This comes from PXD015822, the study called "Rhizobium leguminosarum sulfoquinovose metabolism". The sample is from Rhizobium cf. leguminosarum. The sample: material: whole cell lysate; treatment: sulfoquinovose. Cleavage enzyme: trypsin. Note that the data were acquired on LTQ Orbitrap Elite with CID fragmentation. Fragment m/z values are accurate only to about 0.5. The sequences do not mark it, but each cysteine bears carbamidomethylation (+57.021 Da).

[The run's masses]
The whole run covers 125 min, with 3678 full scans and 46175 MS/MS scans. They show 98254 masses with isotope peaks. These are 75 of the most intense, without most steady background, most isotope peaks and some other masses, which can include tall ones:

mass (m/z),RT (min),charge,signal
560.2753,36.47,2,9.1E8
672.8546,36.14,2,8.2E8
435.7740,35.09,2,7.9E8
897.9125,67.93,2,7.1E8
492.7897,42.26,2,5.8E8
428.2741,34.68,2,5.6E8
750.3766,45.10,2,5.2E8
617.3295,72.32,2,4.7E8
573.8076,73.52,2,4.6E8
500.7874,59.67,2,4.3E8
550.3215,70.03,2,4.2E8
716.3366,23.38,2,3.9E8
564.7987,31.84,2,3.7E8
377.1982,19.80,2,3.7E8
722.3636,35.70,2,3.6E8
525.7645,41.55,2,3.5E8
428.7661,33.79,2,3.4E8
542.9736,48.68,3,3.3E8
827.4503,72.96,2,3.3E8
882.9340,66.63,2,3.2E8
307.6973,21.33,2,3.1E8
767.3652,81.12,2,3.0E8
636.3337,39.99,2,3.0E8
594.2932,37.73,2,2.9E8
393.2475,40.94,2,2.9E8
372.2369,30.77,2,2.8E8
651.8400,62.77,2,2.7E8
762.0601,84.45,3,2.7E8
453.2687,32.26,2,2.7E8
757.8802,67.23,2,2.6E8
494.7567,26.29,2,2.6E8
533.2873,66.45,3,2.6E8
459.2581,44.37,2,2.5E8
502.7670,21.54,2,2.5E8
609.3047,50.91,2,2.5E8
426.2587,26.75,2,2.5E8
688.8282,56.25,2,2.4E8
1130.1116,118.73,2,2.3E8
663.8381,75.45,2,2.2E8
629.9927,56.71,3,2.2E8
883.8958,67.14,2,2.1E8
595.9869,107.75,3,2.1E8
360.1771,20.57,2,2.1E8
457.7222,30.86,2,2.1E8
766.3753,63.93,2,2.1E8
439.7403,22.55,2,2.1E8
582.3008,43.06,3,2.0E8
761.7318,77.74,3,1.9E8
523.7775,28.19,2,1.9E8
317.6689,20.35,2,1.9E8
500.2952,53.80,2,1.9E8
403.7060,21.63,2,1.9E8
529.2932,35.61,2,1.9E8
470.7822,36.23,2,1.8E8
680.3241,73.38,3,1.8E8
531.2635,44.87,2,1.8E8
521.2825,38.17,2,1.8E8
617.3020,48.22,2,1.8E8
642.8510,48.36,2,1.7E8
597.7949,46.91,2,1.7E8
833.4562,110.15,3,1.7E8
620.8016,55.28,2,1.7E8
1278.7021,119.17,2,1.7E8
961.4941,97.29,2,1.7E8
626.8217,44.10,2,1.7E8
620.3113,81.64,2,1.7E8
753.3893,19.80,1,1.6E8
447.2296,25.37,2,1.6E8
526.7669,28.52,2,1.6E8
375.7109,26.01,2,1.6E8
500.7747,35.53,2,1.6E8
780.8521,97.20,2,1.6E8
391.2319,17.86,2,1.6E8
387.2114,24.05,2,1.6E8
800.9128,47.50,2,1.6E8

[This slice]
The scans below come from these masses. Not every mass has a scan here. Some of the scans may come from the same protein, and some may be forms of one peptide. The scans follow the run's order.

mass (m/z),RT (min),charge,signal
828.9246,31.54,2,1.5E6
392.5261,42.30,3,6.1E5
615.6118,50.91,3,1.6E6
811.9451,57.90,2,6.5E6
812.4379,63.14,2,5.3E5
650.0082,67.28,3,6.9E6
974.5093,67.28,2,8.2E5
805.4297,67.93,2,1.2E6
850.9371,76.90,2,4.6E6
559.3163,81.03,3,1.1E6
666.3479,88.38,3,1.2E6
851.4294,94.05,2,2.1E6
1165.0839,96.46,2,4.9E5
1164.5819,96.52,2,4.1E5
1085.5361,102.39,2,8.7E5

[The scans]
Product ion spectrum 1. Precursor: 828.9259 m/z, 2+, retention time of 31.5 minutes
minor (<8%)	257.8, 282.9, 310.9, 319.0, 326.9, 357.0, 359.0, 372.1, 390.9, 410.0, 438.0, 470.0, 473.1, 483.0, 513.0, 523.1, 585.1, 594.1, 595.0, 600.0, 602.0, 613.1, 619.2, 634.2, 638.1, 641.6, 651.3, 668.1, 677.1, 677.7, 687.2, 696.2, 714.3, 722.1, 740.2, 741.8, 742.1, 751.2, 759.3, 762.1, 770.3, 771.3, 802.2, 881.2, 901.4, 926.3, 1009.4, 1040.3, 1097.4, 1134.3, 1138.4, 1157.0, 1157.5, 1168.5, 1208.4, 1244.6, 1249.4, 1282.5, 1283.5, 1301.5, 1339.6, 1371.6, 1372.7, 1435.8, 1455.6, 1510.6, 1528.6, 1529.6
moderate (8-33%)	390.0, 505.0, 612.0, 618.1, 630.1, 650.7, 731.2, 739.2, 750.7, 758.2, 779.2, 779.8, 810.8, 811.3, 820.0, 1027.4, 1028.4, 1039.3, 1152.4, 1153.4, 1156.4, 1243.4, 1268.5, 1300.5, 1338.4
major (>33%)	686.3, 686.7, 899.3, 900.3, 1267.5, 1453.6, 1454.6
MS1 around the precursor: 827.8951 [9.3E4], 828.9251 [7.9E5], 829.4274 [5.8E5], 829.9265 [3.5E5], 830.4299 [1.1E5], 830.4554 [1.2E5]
Match: VGEAGSEKPALLDADGK
Posterior probability: 99%
Next best: none
Protein: Fumarylacetoacetate hydrolase family protein (HLI17_05090, A0A7Y2W4J2, Rhizobium laguerreae)
Matched peaks: 319.0 -> y3, 357.0 -> b4, 372.1 -> y4-H2O, 390.0 -> y4, 390.9 -> y4 M+1, 473.1 -> a6, 483.0 -> b6-H2O, 505.0 -> y5, 600.0 -> y6-H2O, 602.0 -> a7, 612.0 -> b7-H2O, 613.1 -> b7-H2O M+1, 618.1 -> y6, 619.2 -> y6 M+1, 630.1 -> b7, 650.7 -> y13++, 686.3 -> y14++, 714.3 -> y7-NH3, 731.2 -> y7, 750.7 -> y15++, 758.2 -> b8, 759.3 -> b8 M+1, 779.2 -> y16++, 802.2 -> y8, 820.0 -> parent-H2O++, 881.2 -> y9-H2O, 899.3 -> y9, 900.3 -> y9 M+1, 926.3 -> b10, 1009.4 -> y10-H2O, 1027.4 -> y10, 1028.4 -> y10 M+1, 1039.3 -> b11, 1040.3 -> b11 M+1, 1134.3 -> b12-H2O, 1138.4 -> y11-H2O, 1152.4 -> b12, 1153.4 -> b12 M+1, 1156.4 -> y11, 1243.4 -> y12, 1244.6 -> y12 M+1, 1249.4 -> b13-H2O, 1267.5 -> b13, 1268.5 -> b13 M+1, 1282.5 -> y13-H2O, 1300.5 -> y13, 1301.5 -> y13 M+1, 1338.4 -> b14, 1339.6 -> b14 M+1, 1371.6 -> y14, 1372.7 -> y14 M+1, 1453.6 -> b15, 1454.6 -> b15 M+1, 1510.6 -> b16

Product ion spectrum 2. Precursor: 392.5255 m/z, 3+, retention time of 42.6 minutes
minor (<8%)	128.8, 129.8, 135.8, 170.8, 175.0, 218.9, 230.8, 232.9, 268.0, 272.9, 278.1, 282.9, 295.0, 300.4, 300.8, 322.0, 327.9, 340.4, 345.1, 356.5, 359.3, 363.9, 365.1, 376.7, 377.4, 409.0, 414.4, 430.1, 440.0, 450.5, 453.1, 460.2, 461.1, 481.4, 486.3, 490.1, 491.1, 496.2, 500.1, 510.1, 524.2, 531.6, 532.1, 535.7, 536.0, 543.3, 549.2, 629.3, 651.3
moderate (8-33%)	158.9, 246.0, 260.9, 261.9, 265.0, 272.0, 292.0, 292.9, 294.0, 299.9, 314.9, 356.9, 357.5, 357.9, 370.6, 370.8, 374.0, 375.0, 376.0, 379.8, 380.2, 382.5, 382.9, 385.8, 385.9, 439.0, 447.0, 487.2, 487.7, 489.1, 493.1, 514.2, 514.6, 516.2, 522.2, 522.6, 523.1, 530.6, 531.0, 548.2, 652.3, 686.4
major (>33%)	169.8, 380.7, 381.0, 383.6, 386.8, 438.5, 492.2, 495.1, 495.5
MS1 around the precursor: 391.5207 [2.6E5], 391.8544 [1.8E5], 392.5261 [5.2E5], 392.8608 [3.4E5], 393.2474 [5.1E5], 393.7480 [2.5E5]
Match: unknown

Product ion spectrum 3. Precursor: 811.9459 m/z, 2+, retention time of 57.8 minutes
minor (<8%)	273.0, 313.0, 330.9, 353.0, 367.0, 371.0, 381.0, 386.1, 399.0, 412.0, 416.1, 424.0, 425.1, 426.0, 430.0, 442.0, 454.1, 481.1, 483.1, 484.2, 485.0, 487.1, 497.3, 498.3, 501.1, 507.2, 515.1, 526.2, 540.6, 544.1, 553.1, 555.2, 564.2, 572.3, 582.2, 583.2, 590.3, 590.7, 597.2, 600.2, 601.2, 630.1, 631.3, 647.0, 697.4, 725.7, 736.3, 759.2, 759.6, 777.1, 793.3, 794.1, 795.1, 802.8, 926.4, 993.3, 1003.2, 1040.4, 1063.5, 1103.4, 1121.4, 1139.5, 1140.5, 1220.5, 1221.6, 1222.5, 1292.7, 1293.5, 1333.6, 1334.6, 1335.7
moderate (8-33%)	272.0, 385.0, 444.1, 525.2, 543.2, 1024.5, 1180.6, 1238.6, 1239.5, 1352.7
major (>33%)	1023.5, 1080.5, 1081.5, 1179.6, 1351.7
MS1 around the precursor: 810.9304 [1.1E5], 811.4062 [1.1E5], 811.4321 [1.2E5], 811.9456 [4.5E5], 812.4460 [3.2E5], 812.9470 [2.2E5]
Match: ATSAIVGPNDNVVIPR
Posterior probability: 99%
Next best: none
Protein: Fumarylacetoacetate hydrolase family protein (HLI17_05090, A0A7Y2W4J2, Rhizobium laguerreae)
Matched peaks: 272.0 -> y2, 313.0 -> b4-H2O, 385.0 -> y3, 386.1 -> y3 M+1, 426.0 -> b5-H2O, 444.1 -> b5, 484.2 -> y4, 485.0 -> y4 M+1, 525.2 -> b6-H2O, 543.2 -> b6, 544.1 -> b6 M+1, 582.2 -> b7-H2O, 590.3 -> y11++, 600.2 -> b7, 601.2 -> b7 M+1, 647.0 -> y12++, 793.3 -> b9-H2O, 802.8 -> parent-H2O++, 1023.5 -> y9, 1024.5 -> y9 M+1, 1080.5 -> y10, 1081.5 -> y10 M+1, 1139.5 -> b12, 1140.5 -> b12 M+1, 1179.6 -> y11, 1180.6 -> y11 M+1, 1220.5 -> b13-H2O, 1221.6 -> b13-H2O M+1, 1238.6 -> b13, 1239.5 -> b13 M+1, 1292.7 -> y12, 1333.6 -> b14-H2O, 1351.7 -> b14, 1352.7 -> b14 M+1

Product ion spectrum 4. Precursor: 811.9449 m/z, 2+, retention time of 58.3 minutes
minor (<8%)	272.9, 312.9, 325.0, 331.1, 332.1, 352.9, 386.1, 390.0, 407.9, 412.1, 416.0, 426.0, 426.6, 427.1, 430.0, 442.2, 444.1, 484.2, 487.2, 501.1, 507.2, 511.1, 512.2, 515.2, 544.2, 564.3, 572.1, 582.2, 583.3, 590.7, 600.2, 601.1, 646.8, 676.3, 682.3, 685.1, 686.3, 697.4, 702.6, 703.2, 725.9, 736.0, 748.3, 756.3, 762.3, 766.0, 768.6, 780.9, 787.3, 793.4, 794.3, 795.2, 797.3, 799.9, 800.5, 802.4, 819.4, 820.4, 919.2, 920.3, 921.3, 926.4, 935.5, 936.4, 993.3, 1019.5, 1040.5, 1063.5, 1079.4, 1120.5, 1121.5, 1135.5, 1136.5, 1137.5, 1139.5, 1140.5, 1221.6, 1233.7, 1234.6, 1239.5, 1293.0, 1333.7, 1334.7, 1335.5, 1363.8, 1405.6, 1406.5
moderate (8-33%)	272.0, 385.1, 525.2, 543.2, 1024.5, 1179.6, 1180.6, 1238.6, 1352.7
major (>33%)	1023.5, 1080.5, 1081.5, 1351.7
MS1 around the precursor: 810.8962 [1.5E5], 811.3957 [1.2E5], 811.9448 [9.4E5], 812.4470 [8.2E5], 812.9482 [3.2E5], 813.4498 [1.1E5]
The same precursor as scan 3. The peaks in common include scan 3's b14, y2, y3, y4, y9, y10, y11 and y12++.
Match: ATSAIVGPNDNVVIPR
Posterior probability: 99%
Next best: none
Protein: Fumarylacetoacetate hydrolase family protein (HLI17_05090, A0A7Y2W4J2, Rhizobium laguerreae)
Matched peaks: 272.0 -> y2, 312.9 -> b4-H2O, 385.1 -> y3, 386.1 -> y3 M+1, 416.0 -> a5, 426.0 -> b5-H2O, 444.1 -> b5, 484.2 -> y4, 515.2 -> a6, 525.2 -> b6-H2O, 543.2 -> b6, 544.2 -> b6 M+1, 582.2 -> b7-H2O, 600.2 -> b7, 601.1 -> b7 M+1, 646.8 -> y12++, 725.9 -> y14++, 793.4 -> b9-H2O, 1023.5 -> y9, 1024.5 -> y9 M+1, 1063.5 -> y10-NH3, 1080.5 -> y10, 1081.5 -> y10 M+1, 1139.5 -> b12, 1140.5 -> b12 M+1, 1179.6 -> y11, 1180.6 -> y11 M+1, 1221.6 -> b13-NH3, 1238.6 -> b13, 1239.5 -> b13 M+1, 1333.7 -> b14-H2O, 1334.7 -> b14-NH3, 1351.7 -> b14, 1352.7 -> b14 M+1, 1363.8 -> y13

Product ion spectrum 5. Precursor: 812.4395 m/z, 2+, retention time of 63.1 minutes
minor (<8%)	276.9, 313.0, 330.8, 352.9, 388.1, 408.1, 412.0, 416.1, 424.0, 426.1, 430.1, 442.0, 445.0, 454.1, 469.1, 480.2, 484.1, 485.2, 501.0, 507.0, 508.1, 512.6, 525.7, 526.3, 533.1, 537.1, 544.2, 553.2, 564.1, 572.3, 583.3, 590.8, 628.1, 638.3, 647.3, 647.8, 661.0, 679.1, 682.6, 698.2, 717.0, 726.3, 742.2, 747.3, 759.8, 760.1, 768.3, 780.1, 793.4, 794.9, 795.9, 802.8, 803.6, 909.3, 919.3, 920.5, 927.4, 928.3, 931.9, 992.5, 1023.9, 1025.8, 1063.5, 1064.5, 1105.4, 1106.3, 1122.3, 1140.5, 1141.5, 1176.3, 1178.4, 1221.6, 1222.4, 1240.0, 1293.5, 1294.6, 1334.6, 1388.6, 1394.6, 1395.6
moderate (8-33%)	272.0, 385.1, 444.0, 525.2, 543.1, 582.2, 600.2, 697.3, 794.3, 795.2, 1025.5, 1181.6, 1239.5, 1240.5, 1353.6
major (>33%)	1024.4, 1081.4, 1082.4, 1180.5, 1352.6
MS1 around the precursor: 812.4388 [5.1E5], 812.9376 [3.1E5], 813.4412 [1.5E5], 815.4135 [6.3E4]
Compared with scan 3, the neutral mass is about 0.99 Da heavier. The peaks in common include that scan's b5, b6, b7, y2, y3 and y4.
Match: ATSAIVGPNDN[+0.9840]VVIPR
Posterior probability: 85%
Next best: ATSAIVGPN[+0.9840]DNVVIPR, probability 10%
The fragments leave the site open.
Protein: Fumarylacetoacetate hydrolase family protein (HLI17_05090, A0A7Y2W4J2, Rhizobium laguerreae)
Matched peaks for the leading candidate: 272.0 -> y2, 313.0 -> b4-H2O, 385.1 -> y3, 416.1 -> a5, 426.1 -> b5-H2O, 444.0 -> b5, 445.0 -> b5 M+1, 484.1 -> y4, 525.2 -> b6-H2O, 543.1 -> b6, 544.2 -> b6 M+1, 572.3 -> a7, 582.2 -> b7-H2O, 600.2 -> b7, 697.3 -> b8, 793.4 -> b9-H2O, 794.3 -> b9-NH3, 927.4 -> y8, 1024.4 -> y9, 1025.5 -> y9 M+1, 1081.4 -> y10, 1082.4 -> y10 M+1, 1122.3 -> b12-H2O, 1140.5 -> b12, 1141.5 -> b12 M+1, 1180.5 -> y11, 1181.6 -> y11 M+1, 1239.5 -> b13, 1293.5 -> y12, 1294.6 -> y12 M+1, 1334.6 -> b14-H2O, 1352.6 -> b14, 1353.6 -> b14 M+1

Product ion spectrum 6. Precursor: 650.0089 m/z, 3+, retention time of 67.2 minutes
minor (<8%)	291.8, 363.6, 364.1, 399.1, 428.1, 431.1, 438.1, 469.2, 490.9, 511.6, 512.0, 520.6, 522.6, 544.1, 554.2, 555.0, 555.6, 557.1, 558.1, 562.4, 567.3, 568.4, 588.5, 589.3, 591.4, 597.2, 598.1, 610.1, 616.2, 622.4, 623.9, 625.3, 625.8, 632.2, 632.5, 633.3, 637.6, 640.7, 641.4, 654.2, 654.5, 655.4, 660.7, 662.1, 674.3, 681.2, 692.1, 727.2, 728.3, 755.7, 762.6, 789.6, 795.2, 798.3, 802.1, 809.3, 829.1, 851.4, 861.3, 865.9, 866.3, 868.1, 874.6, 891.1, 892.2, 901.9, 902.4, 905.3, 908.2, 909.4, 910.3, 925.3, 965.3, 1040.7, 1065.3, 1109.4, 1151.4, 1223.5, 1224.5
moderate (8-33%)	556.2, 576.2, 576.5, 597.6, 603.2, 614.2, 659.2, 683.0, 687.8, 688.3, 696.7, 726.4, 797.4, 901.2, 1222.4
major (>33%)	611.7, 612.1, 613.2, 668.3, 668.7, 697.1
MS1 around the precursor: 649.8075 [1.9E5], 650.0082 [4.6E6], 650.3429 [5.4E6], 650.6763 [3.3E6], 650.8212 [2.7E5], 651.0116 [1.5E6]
Match: DLSGHVADIGGEAIGPAGLAK
Posterior probability: 99%
Next best: none
Protein: a variant or close relative of Fumarylacetoacetate hydrolase family protein (HLI17_05090, A0A7Y2W4J2, Rhizobium laguerreae)
Matched peaks: 556.2 -> y6, 557.1 -> y6 M+1, 576.2 -> b12++, 603.2 -> b13-H2O++ or b13-NH3++, 611.7 -> b13++, 613.2 -> y7, 614.2 -> y7 M+1, 659.2 -> b14-H2O++, 668.3 -> b14++, 687.8 -> b15-H2O++, 697.1 -> b15++, 726.4 -> y8, 727.2 -> y8 M+1, 795.2 -> b8, 797.4 -> y9, 798.3 -> y9 M+1, 809.3 -> b18++, 865.9 -> b19++, 901.2 -> b20++, 965.3 -> b10, 1151.4 -> b12, 1222.4 -> b13, 1223.5 -> b13 M+1

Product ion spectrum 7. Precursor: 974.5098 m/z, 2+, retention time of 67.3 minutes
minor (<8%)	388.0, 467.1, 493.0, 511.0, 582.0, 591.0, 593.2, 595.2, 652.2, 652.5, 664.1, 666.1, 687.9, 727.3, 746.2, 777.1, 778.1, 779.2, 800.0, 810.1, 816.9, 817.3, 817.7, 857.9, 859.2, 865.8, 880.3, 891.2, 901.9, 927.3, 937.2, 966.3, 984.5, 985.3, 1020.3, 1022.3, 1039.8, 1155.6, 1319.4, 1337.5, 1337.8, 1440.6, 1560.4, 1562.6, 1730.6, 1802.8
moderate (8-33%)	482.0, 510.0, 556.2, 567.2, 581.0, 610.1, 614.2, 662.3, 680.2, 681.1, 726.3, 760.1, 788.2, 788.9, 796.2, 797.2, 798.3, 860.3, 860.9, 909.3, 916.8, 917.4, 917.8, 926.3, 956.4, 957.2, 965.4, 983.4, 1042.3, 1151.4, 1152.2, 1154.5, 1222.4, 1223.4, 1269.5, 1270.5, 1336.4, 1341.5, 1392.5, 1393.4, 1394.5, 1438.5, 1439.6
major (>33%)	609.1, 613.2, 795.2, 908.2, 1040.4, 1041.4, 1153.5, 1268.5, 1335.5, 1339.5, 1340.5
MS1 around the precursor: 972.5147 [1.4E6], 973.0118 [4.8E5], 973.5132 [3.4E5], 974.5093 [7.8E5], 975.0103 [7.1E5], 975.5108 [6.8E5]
Same neutral mass as scan 6, in a different charge state and at about the same time. Shared peaks include scan 6's b8, b12, b13, y6, y7, y8 and y9.
Match: DLSGHVADIGGEAIGPAGLAK
Posterior probability: 99%
Next best: none
Protein: a variant or close relative of Fumarylacetoacetate hydrolase family protein (HLI17_05090, A0A7Y2W4J2, Rhizobium laguerreae)
Matched peaks: 388.0 -> y4, 482.0 -> a5, 493.0 -> b5-NH3, 510.0 -> b5, 511.0 -> b5 M+1, 556.2 -> y6, 581.0 -> a6, 591.0 -> b6-H2O, 595.2 -> y7-H2O, 609.1 -> b6, 610.1 -> b6 M+1, 613.2 -> y7, 614.2 -> y7 M+1, 652.2 -> a7, 680.2 -> b7, 681.1 -> b7 M+1, 726.3 -> y8, 727.3 -> y8 M+1, 777.1 -> b8-H2O, 788.2 -> y17++, 795.2 -> b8, 796.2 -> b8 M+1, 797.2 -> y9, 798.3 -> y9 M+1, 816.9 -> y18++, 860.3 -> y19++, 880.3 -> a9, 908.2 -> b9, 916.8 -> y20++, 926.3 -> y10, 927.3 -> y10 M+1, 983.4 -> y11, 984.5 -> y11 M+1, 1022.3 -> b11, 1040.4 -> y12, 1041.4 -> y12 M+1, 1151.4 -> b12, 1153.5 -> y13, 1154.5 -> y13 M+1, 1222.4 -> b13, 1223.4 -> b13 M+1, 1268.5 -> y14, 1269.5 -> y14 M+1, 1335.5 -> b14, 1336.4 -> b14 M+1, 1339.5 -> y15, 1340.5 -> y15 M+1, 1392.5 -> b15, 1393.4 -> b15 M+1, 1438.5 -> y16, 1439.6 -> y16 M+1, 1730.6 -> b19

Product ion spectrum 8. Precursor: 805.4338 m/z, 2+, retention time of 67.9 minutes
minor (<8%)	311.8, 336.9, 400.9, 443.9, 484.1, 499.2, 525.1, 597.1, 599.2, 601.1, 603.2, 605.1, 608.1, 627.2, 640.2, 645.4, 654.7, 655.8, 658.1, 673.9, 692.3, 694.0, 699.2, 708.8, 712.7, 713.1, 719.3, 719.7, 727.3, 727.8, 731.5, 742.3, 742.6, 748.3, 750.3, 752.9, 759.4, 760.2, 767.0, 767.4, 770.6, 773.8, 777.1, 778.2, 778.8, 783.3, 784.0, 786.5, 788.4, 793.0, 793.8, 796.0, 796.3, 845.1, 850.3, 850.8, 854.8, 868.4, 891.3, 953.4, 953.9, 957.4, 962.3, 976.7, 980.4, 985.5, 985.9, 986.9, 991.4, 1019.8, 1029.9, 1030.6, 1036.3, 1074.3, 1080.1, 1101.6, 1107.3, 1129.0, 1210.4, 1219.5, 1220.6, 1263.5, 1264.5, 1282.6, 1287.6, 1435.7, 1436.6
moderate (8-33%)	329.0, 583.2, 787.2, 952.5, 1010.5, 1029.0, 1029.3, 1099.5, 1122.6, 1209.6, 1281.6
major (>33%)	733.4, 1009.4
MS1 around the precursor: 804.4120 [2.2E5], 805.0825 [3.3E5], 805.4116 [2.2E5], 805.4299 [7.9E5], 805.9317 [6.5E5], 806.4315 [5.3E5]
Match: TAEVSIGPLDQGLPGR
Posterior probability: 95%
Next best: TAEVSLGPLDQGLPGR, probability 5%
The I/L forms fit the peaks equally well.
Protein: YqiJ family protein (HLI17_29110, A0A7Y2RA92, Rhizobium laguerreae)
Matched peaks for the leading candidate: 329.0 -> y3, 499.2 -> y5, 583.2 -> b6-H2O, 601.1 -> b6, 627.2 -> y6, 640.2 -> b7-H2O, 727.3 -> a8, 742.3 -> y7, 868.4 -> b9, 952.5 -> y9, 953.4 -> y9 M+1, 1009.4 -> y10, 1010.5 -> y10 M+1, 1122.6 -> y11, 1209.6 -> y12, 1210.4 -> y12 M+1, 1263.5 -> b13-H2O, 1281.6 -> b13, 1282.6 -> b13 M+1, 1435.7 -> b15, 1436.6 -> b15 M+1

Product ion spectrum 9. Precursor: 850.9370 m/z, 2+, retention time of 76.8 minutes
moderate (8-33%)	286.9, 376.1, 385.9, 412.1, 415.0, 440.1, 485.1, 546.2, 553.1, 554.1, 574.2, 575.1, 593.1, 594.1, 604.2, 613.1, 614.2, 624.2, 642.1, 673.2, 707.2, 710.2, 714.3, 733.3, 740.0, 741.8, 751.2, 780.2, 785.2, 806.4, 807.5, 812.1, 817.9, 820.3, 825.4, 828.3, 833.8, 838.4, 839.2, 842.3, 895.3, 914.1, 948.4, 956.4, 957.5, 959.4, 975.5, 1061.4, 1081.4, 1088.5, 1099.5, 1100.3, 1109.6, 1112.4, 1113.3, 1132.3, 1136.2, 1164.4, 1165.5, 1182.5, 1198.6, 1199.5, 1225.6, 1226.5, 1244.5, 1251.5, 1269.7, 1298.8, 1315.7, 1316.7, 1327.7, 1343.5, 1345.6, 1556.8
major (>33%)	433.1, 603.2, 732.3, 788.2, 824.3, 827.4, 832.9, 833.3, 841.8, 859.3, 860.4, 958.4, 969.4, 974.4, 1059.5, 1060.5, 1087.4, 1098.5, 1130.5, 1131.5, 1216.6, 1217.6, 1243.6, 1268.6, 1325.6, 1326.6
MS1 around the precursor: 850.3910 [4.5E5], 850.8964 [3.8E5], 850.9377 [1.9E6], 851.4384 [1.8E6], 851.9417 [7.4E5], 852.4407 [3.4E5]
Match: NGDVVELEIEGLGTQK
Posterior probability: 99%
Next best: none
Protein: Fumarylacetoacetate hydrolase family protein (HLI17_05090, A0A7Y2W4J2, Rhizobium laguerreae)
Matched peaks: 286.9 -> b3, 376.1 -> y3, 433.1 -> y4, 485.1 -> b5, 546.2 -> y5, 603.2 -> y6, 604.2 -> y6 M+1, 614.2 -> b6, 710.2 -> b7-NH3, 732.3 -> y7, 733.3 -> y7 M+1, 838.4 -> b8-H2O, 841.8 -> parent-H2O++, 956.4 -> y9-H2O, 957.5 -> y9-NH3, 969.4 -> b9, 974.4 -> y9, 975.5 -> y9 M+1, 1081.4 -> b10-NH3, 1087.4 -> y10, 1088.5 -> y10 M+1, 1098.5 -> b10, 1099.5 -> b10 M+1, 1216.6 -> y11, 1217.6 -> y11 M+1, 1251.5 -> b12-NH3, 1268.6 -> b12, 1269.7 -> b12 M+1, 1315.7 -> y12, 1325.6 -> b13, 1326.6 -> b13 M+1

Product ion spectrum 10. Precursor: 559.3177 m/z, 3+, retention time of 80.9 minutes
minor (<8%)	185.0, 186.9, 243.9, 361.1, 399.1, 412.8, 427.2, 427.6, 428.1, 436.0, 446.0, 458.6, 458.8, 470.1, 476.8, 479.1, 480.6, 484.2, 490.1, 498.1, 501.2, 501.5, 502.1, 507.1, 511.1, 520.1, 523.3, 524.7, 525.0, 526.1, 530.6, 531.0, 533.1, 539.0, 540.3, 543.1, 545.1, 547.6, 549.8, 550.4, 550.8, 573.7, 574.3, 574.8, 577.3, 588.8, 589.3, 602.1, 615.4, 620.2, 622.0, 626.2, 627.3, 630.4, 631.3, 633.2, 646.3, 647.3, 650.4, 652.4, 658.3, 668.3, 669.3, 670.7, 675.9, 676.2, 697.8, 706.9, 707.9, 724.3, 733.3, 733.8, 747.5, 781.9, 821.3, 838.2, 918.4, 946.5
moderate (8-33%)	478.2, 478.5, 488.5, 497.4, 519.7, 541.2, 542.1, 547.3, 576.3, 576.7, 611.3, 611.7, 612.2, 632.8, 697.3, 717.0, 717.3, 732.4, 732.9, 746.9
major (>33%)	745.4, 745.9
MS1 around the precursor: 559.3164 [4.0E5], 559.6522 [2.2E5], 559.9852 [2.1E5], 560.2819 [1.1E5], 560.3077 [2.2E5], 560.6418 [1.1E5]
Match: GEGPLAIGASVLLVDHK
Posterior probability: 99%
Next best: none
Protein: YqiJ family protein (HLI17_29110, A0A7Y2RA92, Rhizobium laguerreae)
Matched peaks: 478.5 -> y14+++, 497.4 -> y15+++ or a6, 519.7 -> y10++, 576.3 -> y11++, 611.3 -> y5, 611.7 -> y12++, 697.3 -> b15++, 717.0 -> y14++, 724.3 -> y6, 745.4 -> y15++

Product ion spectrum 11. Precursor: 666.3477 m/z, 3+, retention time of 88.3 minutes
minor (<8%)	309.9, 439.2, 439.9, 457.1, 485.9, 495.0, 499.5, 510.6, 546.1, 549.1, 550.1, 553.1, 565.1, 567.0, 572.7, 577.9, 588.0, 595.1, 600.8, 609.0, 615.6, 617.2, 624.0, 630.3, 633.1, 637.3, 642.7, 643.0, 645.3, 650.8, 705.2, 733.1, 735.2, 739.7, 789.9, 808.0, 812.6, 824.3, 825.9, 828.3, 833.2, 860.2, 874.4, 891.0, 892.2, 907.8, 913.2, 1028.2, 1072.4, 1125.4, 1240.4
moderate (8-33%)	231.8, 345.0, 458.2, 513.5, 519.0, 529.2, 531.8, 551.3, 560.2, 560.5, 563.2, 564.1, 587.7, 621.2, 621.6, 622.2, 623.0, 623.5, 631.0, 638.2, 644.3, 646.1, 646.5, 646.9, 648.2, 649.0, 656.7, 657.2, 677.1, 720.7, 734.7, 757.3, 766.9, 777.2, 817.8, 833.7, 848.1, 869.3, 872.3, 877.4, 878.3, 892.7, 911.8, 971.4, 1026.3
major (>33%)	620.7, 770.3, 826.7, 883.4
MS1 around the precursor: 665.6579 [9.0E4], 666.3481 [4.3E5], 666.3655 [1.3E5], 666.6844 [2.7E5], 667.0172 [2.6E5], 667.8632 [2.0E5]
Match: IVPHDETYAVDLDALLGR
Posterior probability: 50%
Next best: LVPHDETYAVDLDALLGR, probability 50%
The I/L forms fit the peaks equally well.
Protein: YqiJ family protein (HLI17_29110, A0A7Y2RA92, Rhizobium laguerreae)
Matched peaks for the leading candidate: 231.8 -> y2, 345.0 -> y3, 458.2 -> y4, 513.5 -> b9++, 529.2 -> y5, 563.2 -> b10++ or y15+++, 620.7 -> b11++, 644.3 -> y6, 645.3 -> y6 M+1, 677.1 -> b12++, 734.7 -> b13++, 757.3 -> y7, 766.9 -> y14-H2O++, 770.3 -> b14++, 817.8 -> b15-H2O++, 826.7 -> b15++, 872.3 -> y8, 883.4 -> b16++, 892.7 -> y16++, 911.8 -> b17++, 971.4 -> y9, 1026.3 -> b9, 1125.4 -> b10, 1240.4 -> b11

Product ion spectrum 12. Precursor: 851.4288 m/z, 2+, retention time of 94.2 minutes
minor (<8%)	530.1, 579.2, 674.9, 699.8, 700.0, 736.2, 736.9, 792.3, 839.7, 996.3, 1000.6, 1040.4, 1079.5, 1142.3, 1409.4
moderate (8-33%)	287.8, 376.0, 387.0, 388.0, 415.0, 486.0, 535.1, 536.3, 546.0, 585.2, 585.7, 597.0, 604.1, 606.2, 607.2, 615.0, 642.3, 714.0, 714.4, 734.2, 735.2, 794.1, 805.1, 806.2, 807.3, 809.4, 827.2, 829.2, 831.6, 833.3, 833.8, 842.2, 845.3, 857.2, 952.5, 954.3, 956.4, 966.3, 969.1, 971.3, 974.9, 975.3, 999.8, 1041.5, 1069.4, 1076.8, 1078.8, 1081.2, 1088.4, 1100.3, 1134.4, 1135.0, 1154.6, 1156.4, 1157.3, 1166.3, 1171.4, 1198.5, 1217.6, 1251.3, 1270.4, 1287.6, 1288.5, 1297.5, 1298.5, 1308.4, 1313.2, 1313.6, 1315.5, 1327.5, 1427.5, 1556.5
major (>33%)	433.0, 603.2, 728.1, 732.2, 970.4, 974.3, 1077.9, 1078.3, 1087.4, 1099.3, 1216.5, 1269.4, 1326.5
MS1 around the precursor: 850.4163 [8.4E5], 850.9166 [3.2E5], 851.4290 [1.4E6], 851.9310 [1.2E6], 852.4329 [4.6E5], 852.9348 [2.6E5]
Against scan 9, this peptide measures about 0.98 Da heavier. Shared peaks include that scan's y4, y5, y6, y7, y9, y10, y11 and y12.
Match: N[+0.9840]GDVVELEIEGLGTQK
Posterior probability: 99%
Next best: none
Protein: Fumarylacetoacetate hydrolase family protein (HLI17_05090, A0A7Y2W4J2, Rhizobium laguerreae)
Matched peaks: 376.0 -> y3, 387.0 -> b4, 433.0 -> y4, 486.0 -> b5, 546.0 -> y5, 585.2 -> y6-H2O, 597.0 -> b6-H2O, 603.2 -> y6, 604.1 -> y6 M+1, 615.0 -> b6, 700.0 -> a7, 728.1 -> b7, 732.2 -> y7, 829.2 -> a8, 842.2 -> parent-H2O++, 845.3 -> y8, 857.2 -> b8, 956.4 -> y9-H2O, 970.4 -> b9, 971.3 -> b9 M+1, 974.3 -> y9, 1087.4 -> y10, 1088.4 -> y10 M+1, 1099.3 -> b10, 1100.3 -> b10 M+1, 1156.4 -> b11, 1157.3 -> b11 M+1, 1216.5 -> y11, 1217.6 -> y11 M+1, 1269.4 -> b12, 1270.4 -> b12 M+1, 1308.4 -> b13-H2O, 1315.5 -> y12, 1326.5 -> b13, 1327.5 -> b13 M+1, 1409.4 -> b14-H2O, 1427.5 -> b14

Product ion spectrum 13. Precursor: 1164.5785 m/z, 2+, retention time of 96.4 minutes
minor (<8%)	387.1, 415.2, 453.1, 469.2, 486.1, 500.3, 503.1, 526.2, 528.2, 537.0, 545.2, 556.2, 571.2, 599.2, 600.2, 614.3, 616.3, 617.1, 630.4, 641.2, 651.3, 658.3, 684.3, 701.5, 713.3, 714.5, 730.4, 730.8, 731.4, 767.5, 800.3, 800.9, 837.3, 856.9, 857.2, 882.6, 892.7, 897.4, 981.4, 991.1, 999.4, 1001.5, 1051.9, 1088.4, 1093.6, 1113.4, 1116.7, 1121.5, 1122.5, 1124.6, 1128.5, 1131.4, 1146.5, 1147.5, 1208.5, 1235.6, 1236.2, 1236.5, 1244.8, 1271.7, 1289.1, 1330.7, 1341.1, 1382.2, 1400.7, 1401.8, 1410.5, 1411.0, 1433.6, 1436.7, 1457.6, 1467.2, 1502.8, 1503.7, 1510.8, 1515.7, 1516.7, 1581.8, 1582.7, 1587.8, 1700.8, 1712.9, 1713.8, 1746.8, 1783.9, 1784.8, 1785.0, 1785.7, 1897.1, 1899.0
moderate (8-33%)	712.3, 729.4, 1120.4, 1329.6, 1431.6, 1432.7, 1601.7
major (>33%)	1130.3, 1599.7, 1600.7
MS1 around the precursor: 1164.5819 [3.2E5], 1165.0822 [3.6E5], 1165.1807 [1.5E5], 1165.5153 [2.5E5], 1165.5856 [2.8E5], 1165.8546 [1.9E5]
Match: ANVFIAIPAPVDPADADNQSFR
Posterior probability: 99%
Next best: none
Protein: YqiJ family protein (HLI17_29110, A0A7Y2RA92, Rhizobium laguerreae)
Matched peaks: 415.2 -> b4-NH3, 528.2 -> b5-NH3, 599.2 -> b6-NH3, 600.2 -> b6-NH3 M+1, 616.3 -> b6, 617.1 -> b6 M+1, 712.3 -> b7-NH3, 713.3 -> b7-NH3 M+1, 729.4 -> b7, 730.4 -> b7 M+1, 800.3 -> y15++, 837.3 -> y7, 857.2 -> y16++, 1093.6 -> b11, 1120.4 -> y10, 1121.5 -> y10 M+1, 1235.6 -> y11, 1431.6 -> y13, 1432.7 -> y13 M+1, 1599.7 -> y15, 1600.7 -> y15 M+1, 1712.9 -> y16, 1713.8 -> y16 M+1, 1783.9 -> y17, 1784.8 -> y17 M+1

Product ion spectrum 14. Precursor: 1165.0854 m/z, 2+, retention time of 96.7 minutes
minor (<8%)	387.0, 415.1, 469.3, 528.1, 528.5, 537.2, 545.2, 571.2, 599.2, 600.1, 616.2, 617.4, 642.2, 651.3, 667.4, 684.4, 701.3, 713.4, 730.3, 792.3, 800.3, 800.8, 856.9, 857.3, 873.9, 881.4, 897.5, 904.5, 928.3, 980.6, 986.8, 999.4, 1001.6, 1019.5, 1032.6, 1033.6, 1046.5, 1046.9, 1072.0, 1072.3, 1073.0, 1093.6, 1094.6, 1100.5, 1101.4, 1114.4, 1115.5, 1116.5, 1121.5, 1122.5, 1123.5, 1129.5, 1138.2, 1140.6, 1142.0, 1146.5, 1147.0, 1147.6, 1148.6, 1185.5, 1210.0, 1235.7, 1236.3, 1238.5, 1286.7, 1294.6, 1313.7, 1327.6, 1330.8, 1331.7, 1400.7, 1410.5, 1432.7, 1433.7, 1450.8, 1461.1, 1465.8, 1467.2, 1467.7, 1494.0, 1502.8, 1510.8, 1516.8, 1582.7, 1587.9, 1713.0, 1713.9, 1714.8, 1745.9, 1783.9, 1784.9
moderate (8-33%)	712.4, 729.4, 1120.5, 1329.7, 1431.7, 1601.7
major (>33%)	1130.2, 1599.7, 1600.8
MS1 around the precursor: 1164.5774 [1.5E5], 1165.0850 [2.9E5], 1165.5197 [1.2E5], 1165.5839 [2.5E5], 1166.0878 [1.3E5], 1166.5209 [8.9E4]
Match: ANVFIAIPAPVDPADADNQSFR via the M+1 peak
Posterior probability: 90%
Next best: AN[+0.9840]VFIAIPAPVDPADADNQSFR, probability 5%
A deamidated peptide is hard to tell from a heavier isotope of the unmodified one.
Protein: YqiJ family protein (HLI17_29110, A0A7Y2RA92, Rhizobium laguerreae)
Matched peaks for the leading candidate: 599.2 -> b6-NH3, 600.1 -> b6-NH3 M+1, 651.3 -> y5, 712.4 -> b7-NH3, 713.4 -> b7-NH3 M+1, 729.4 -> b7, 730.3 -> b7 M+1, 897.5 -> b9, 1093.6 -> b11, 1120.5 -> y10, 1121.5 -> y10 M+1, 1235.7 -> y11, 1431.7 -> y13, 1432.7 -> y13 M+1, 1502.8 -> y14, 1582.7 -> y15-NH3, 1599.7 -> y15, 1600.8 -> y15 M+1, 1713.0 -> y16, 1783.9 -> y17, 1784.9 -> y17 M+1

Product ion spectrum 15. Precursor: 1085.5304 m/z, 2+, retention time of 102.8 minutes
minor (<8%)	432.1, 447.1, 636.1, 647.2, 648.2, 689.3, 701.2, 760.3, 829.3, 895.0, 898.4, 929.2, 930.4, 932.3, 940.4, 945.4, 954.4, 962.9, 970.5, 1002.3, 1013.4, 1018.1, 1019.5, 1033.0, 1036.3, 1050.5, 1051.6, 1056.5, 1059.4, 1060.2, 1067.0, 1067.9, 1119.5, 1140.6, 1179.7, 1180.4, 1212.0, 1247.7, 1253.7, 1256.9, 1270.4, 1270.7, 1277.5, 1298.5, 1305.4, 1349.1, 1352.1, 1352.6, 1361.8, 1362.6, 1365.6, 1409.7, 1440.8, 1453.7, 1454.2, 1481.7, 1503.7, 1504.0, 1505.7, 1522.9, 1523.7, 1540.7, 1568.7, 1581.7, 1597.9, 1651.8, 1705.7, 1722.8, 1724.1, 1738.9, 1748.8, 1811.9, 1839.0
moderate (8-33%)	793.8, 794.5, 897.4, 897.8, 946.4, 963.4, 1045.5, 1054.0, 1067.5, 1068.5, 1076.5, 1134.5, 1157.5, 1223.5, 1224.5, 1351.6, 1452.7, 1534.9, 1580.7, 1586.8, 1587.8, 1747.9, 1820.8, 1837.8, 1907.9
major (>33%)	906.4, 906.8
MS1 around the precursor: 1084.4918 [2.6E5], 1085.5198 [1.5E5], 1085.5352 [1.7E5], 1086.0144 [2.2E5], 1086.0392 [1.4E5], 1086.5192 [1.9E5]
Match: DEIPEPQNLGMWLTVN[+0.9840]GQK
Posterior probability: 95%
Next best: none
Protein: Fumarylacetoacetate hydrolase family protein (HLI17_05090, A0A7Y2W4J2, Rhizobium laguerreae)
Matched peaks: 447.1 -> y4, 760.3 -> y7, 793.8 -> y14++, 906.4 -> b8-NH3, 906.8 -> y16++, 946.4 -> y8, 963.4 -> y17++, 1019.5 -> b9-NH3, 1059.4 -> y9-H2O, 1134.5 -> y10, 1247.7 -> y11, 1361.8 -> y12, 1362.6 -> y12 M+1, 1505.7 -> b13-H2O, 1568.7 -> y14-H2O, 1586.8 -> y14, 1587.8 -> y14 M+1, 1705.7 -> b15-H2O, 1820.8 -> b16-H2O, 1907.9 -> y17-H2O

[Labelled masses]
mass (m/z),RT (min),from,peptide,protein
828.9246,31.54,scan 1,VGEAGSEKPALLDADGK,Fumarylacetoacetate hydrolase family protein (A0A7Y2W4J2)
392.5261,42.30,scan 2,not assigned,-
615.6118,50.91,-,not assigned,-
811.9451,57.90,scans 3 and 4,ATSAIVGPNDNVVIPR,Fumarylacetoacetate hydrolase family protein (A0A7Y2W4J2)
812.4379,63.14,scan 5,ATSAIVGPNDN[+0.9840]VVIPR (site uncertain),Fumarylacetoacetate hydrolase family protein (A0A7Y2W4J2)
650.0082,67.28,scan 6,DLSGHVADIGGEAIGPAGLAK,a variant or close relative of Fumarylacetoacetate hydrolase family protein (A0A7Y2W4J2)
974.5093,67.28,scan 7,DLSGHVADIGGEAIGPAGLAK,a variant or close relative of Fumarylacetoacetate hydrolase family protein (A0A7Y2W4J2)
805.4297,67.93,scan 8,TAEVSIGPLDQGLPGR,YqiJ family protein (A0A7Y2RA92)
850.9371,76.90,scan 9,NGDVVELEIEGLGTQK,Fumarylacetoacetate hydrolase family protein (A0A7Y2W4J2)
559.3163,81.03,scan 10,GEGPLAIGASVLLVDHK,YqiJ family protein (A0A7Y2RA92)
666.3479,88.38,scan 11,IVPHDETYAVDLDALLGR (I or L uncertain),YqiJ family protein (A0A7Y2RA92)
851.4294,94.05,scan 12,N[+0.9840]GDVVELEIEGLGTQK,Fumarylacetoacetate hydrolase family protein (A0A7Y2W4J2)
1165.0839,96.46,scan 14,ANVFIAIPAPVDPADADNQSFR via the M+1 peak,YqiJ family protein (A0A7Y2RA92)
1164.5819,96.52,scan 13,ANVFIAIPAPVDPADADNQSFR,YqiJ family protein (A0A7Y2RA92)
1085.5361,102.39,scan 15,DEIPEPQNLGMWLTVN[+0.9840]GQK,Fumarylacetoacetate hydrolase family protein (A0A7Y2W4J2)

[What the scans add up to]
- Scans 1, 3, 4, 5, 6, 7, 9, 12 and 15: 5 peptides of Fumarylacetoacetate hydrolase family protein (HLI17_05090, A0A7Y2W4J2, Rhizobium laguerreae) or of its close relatives.
- Scans 8, 10, 11, 13 and 14: 4 peptides of YqiJ family protein (HLI17_29110, A0A7Y2RA92, Rhizobium laguerreae). These scans cover residues 121-154 and 174-212 of its 215 residues.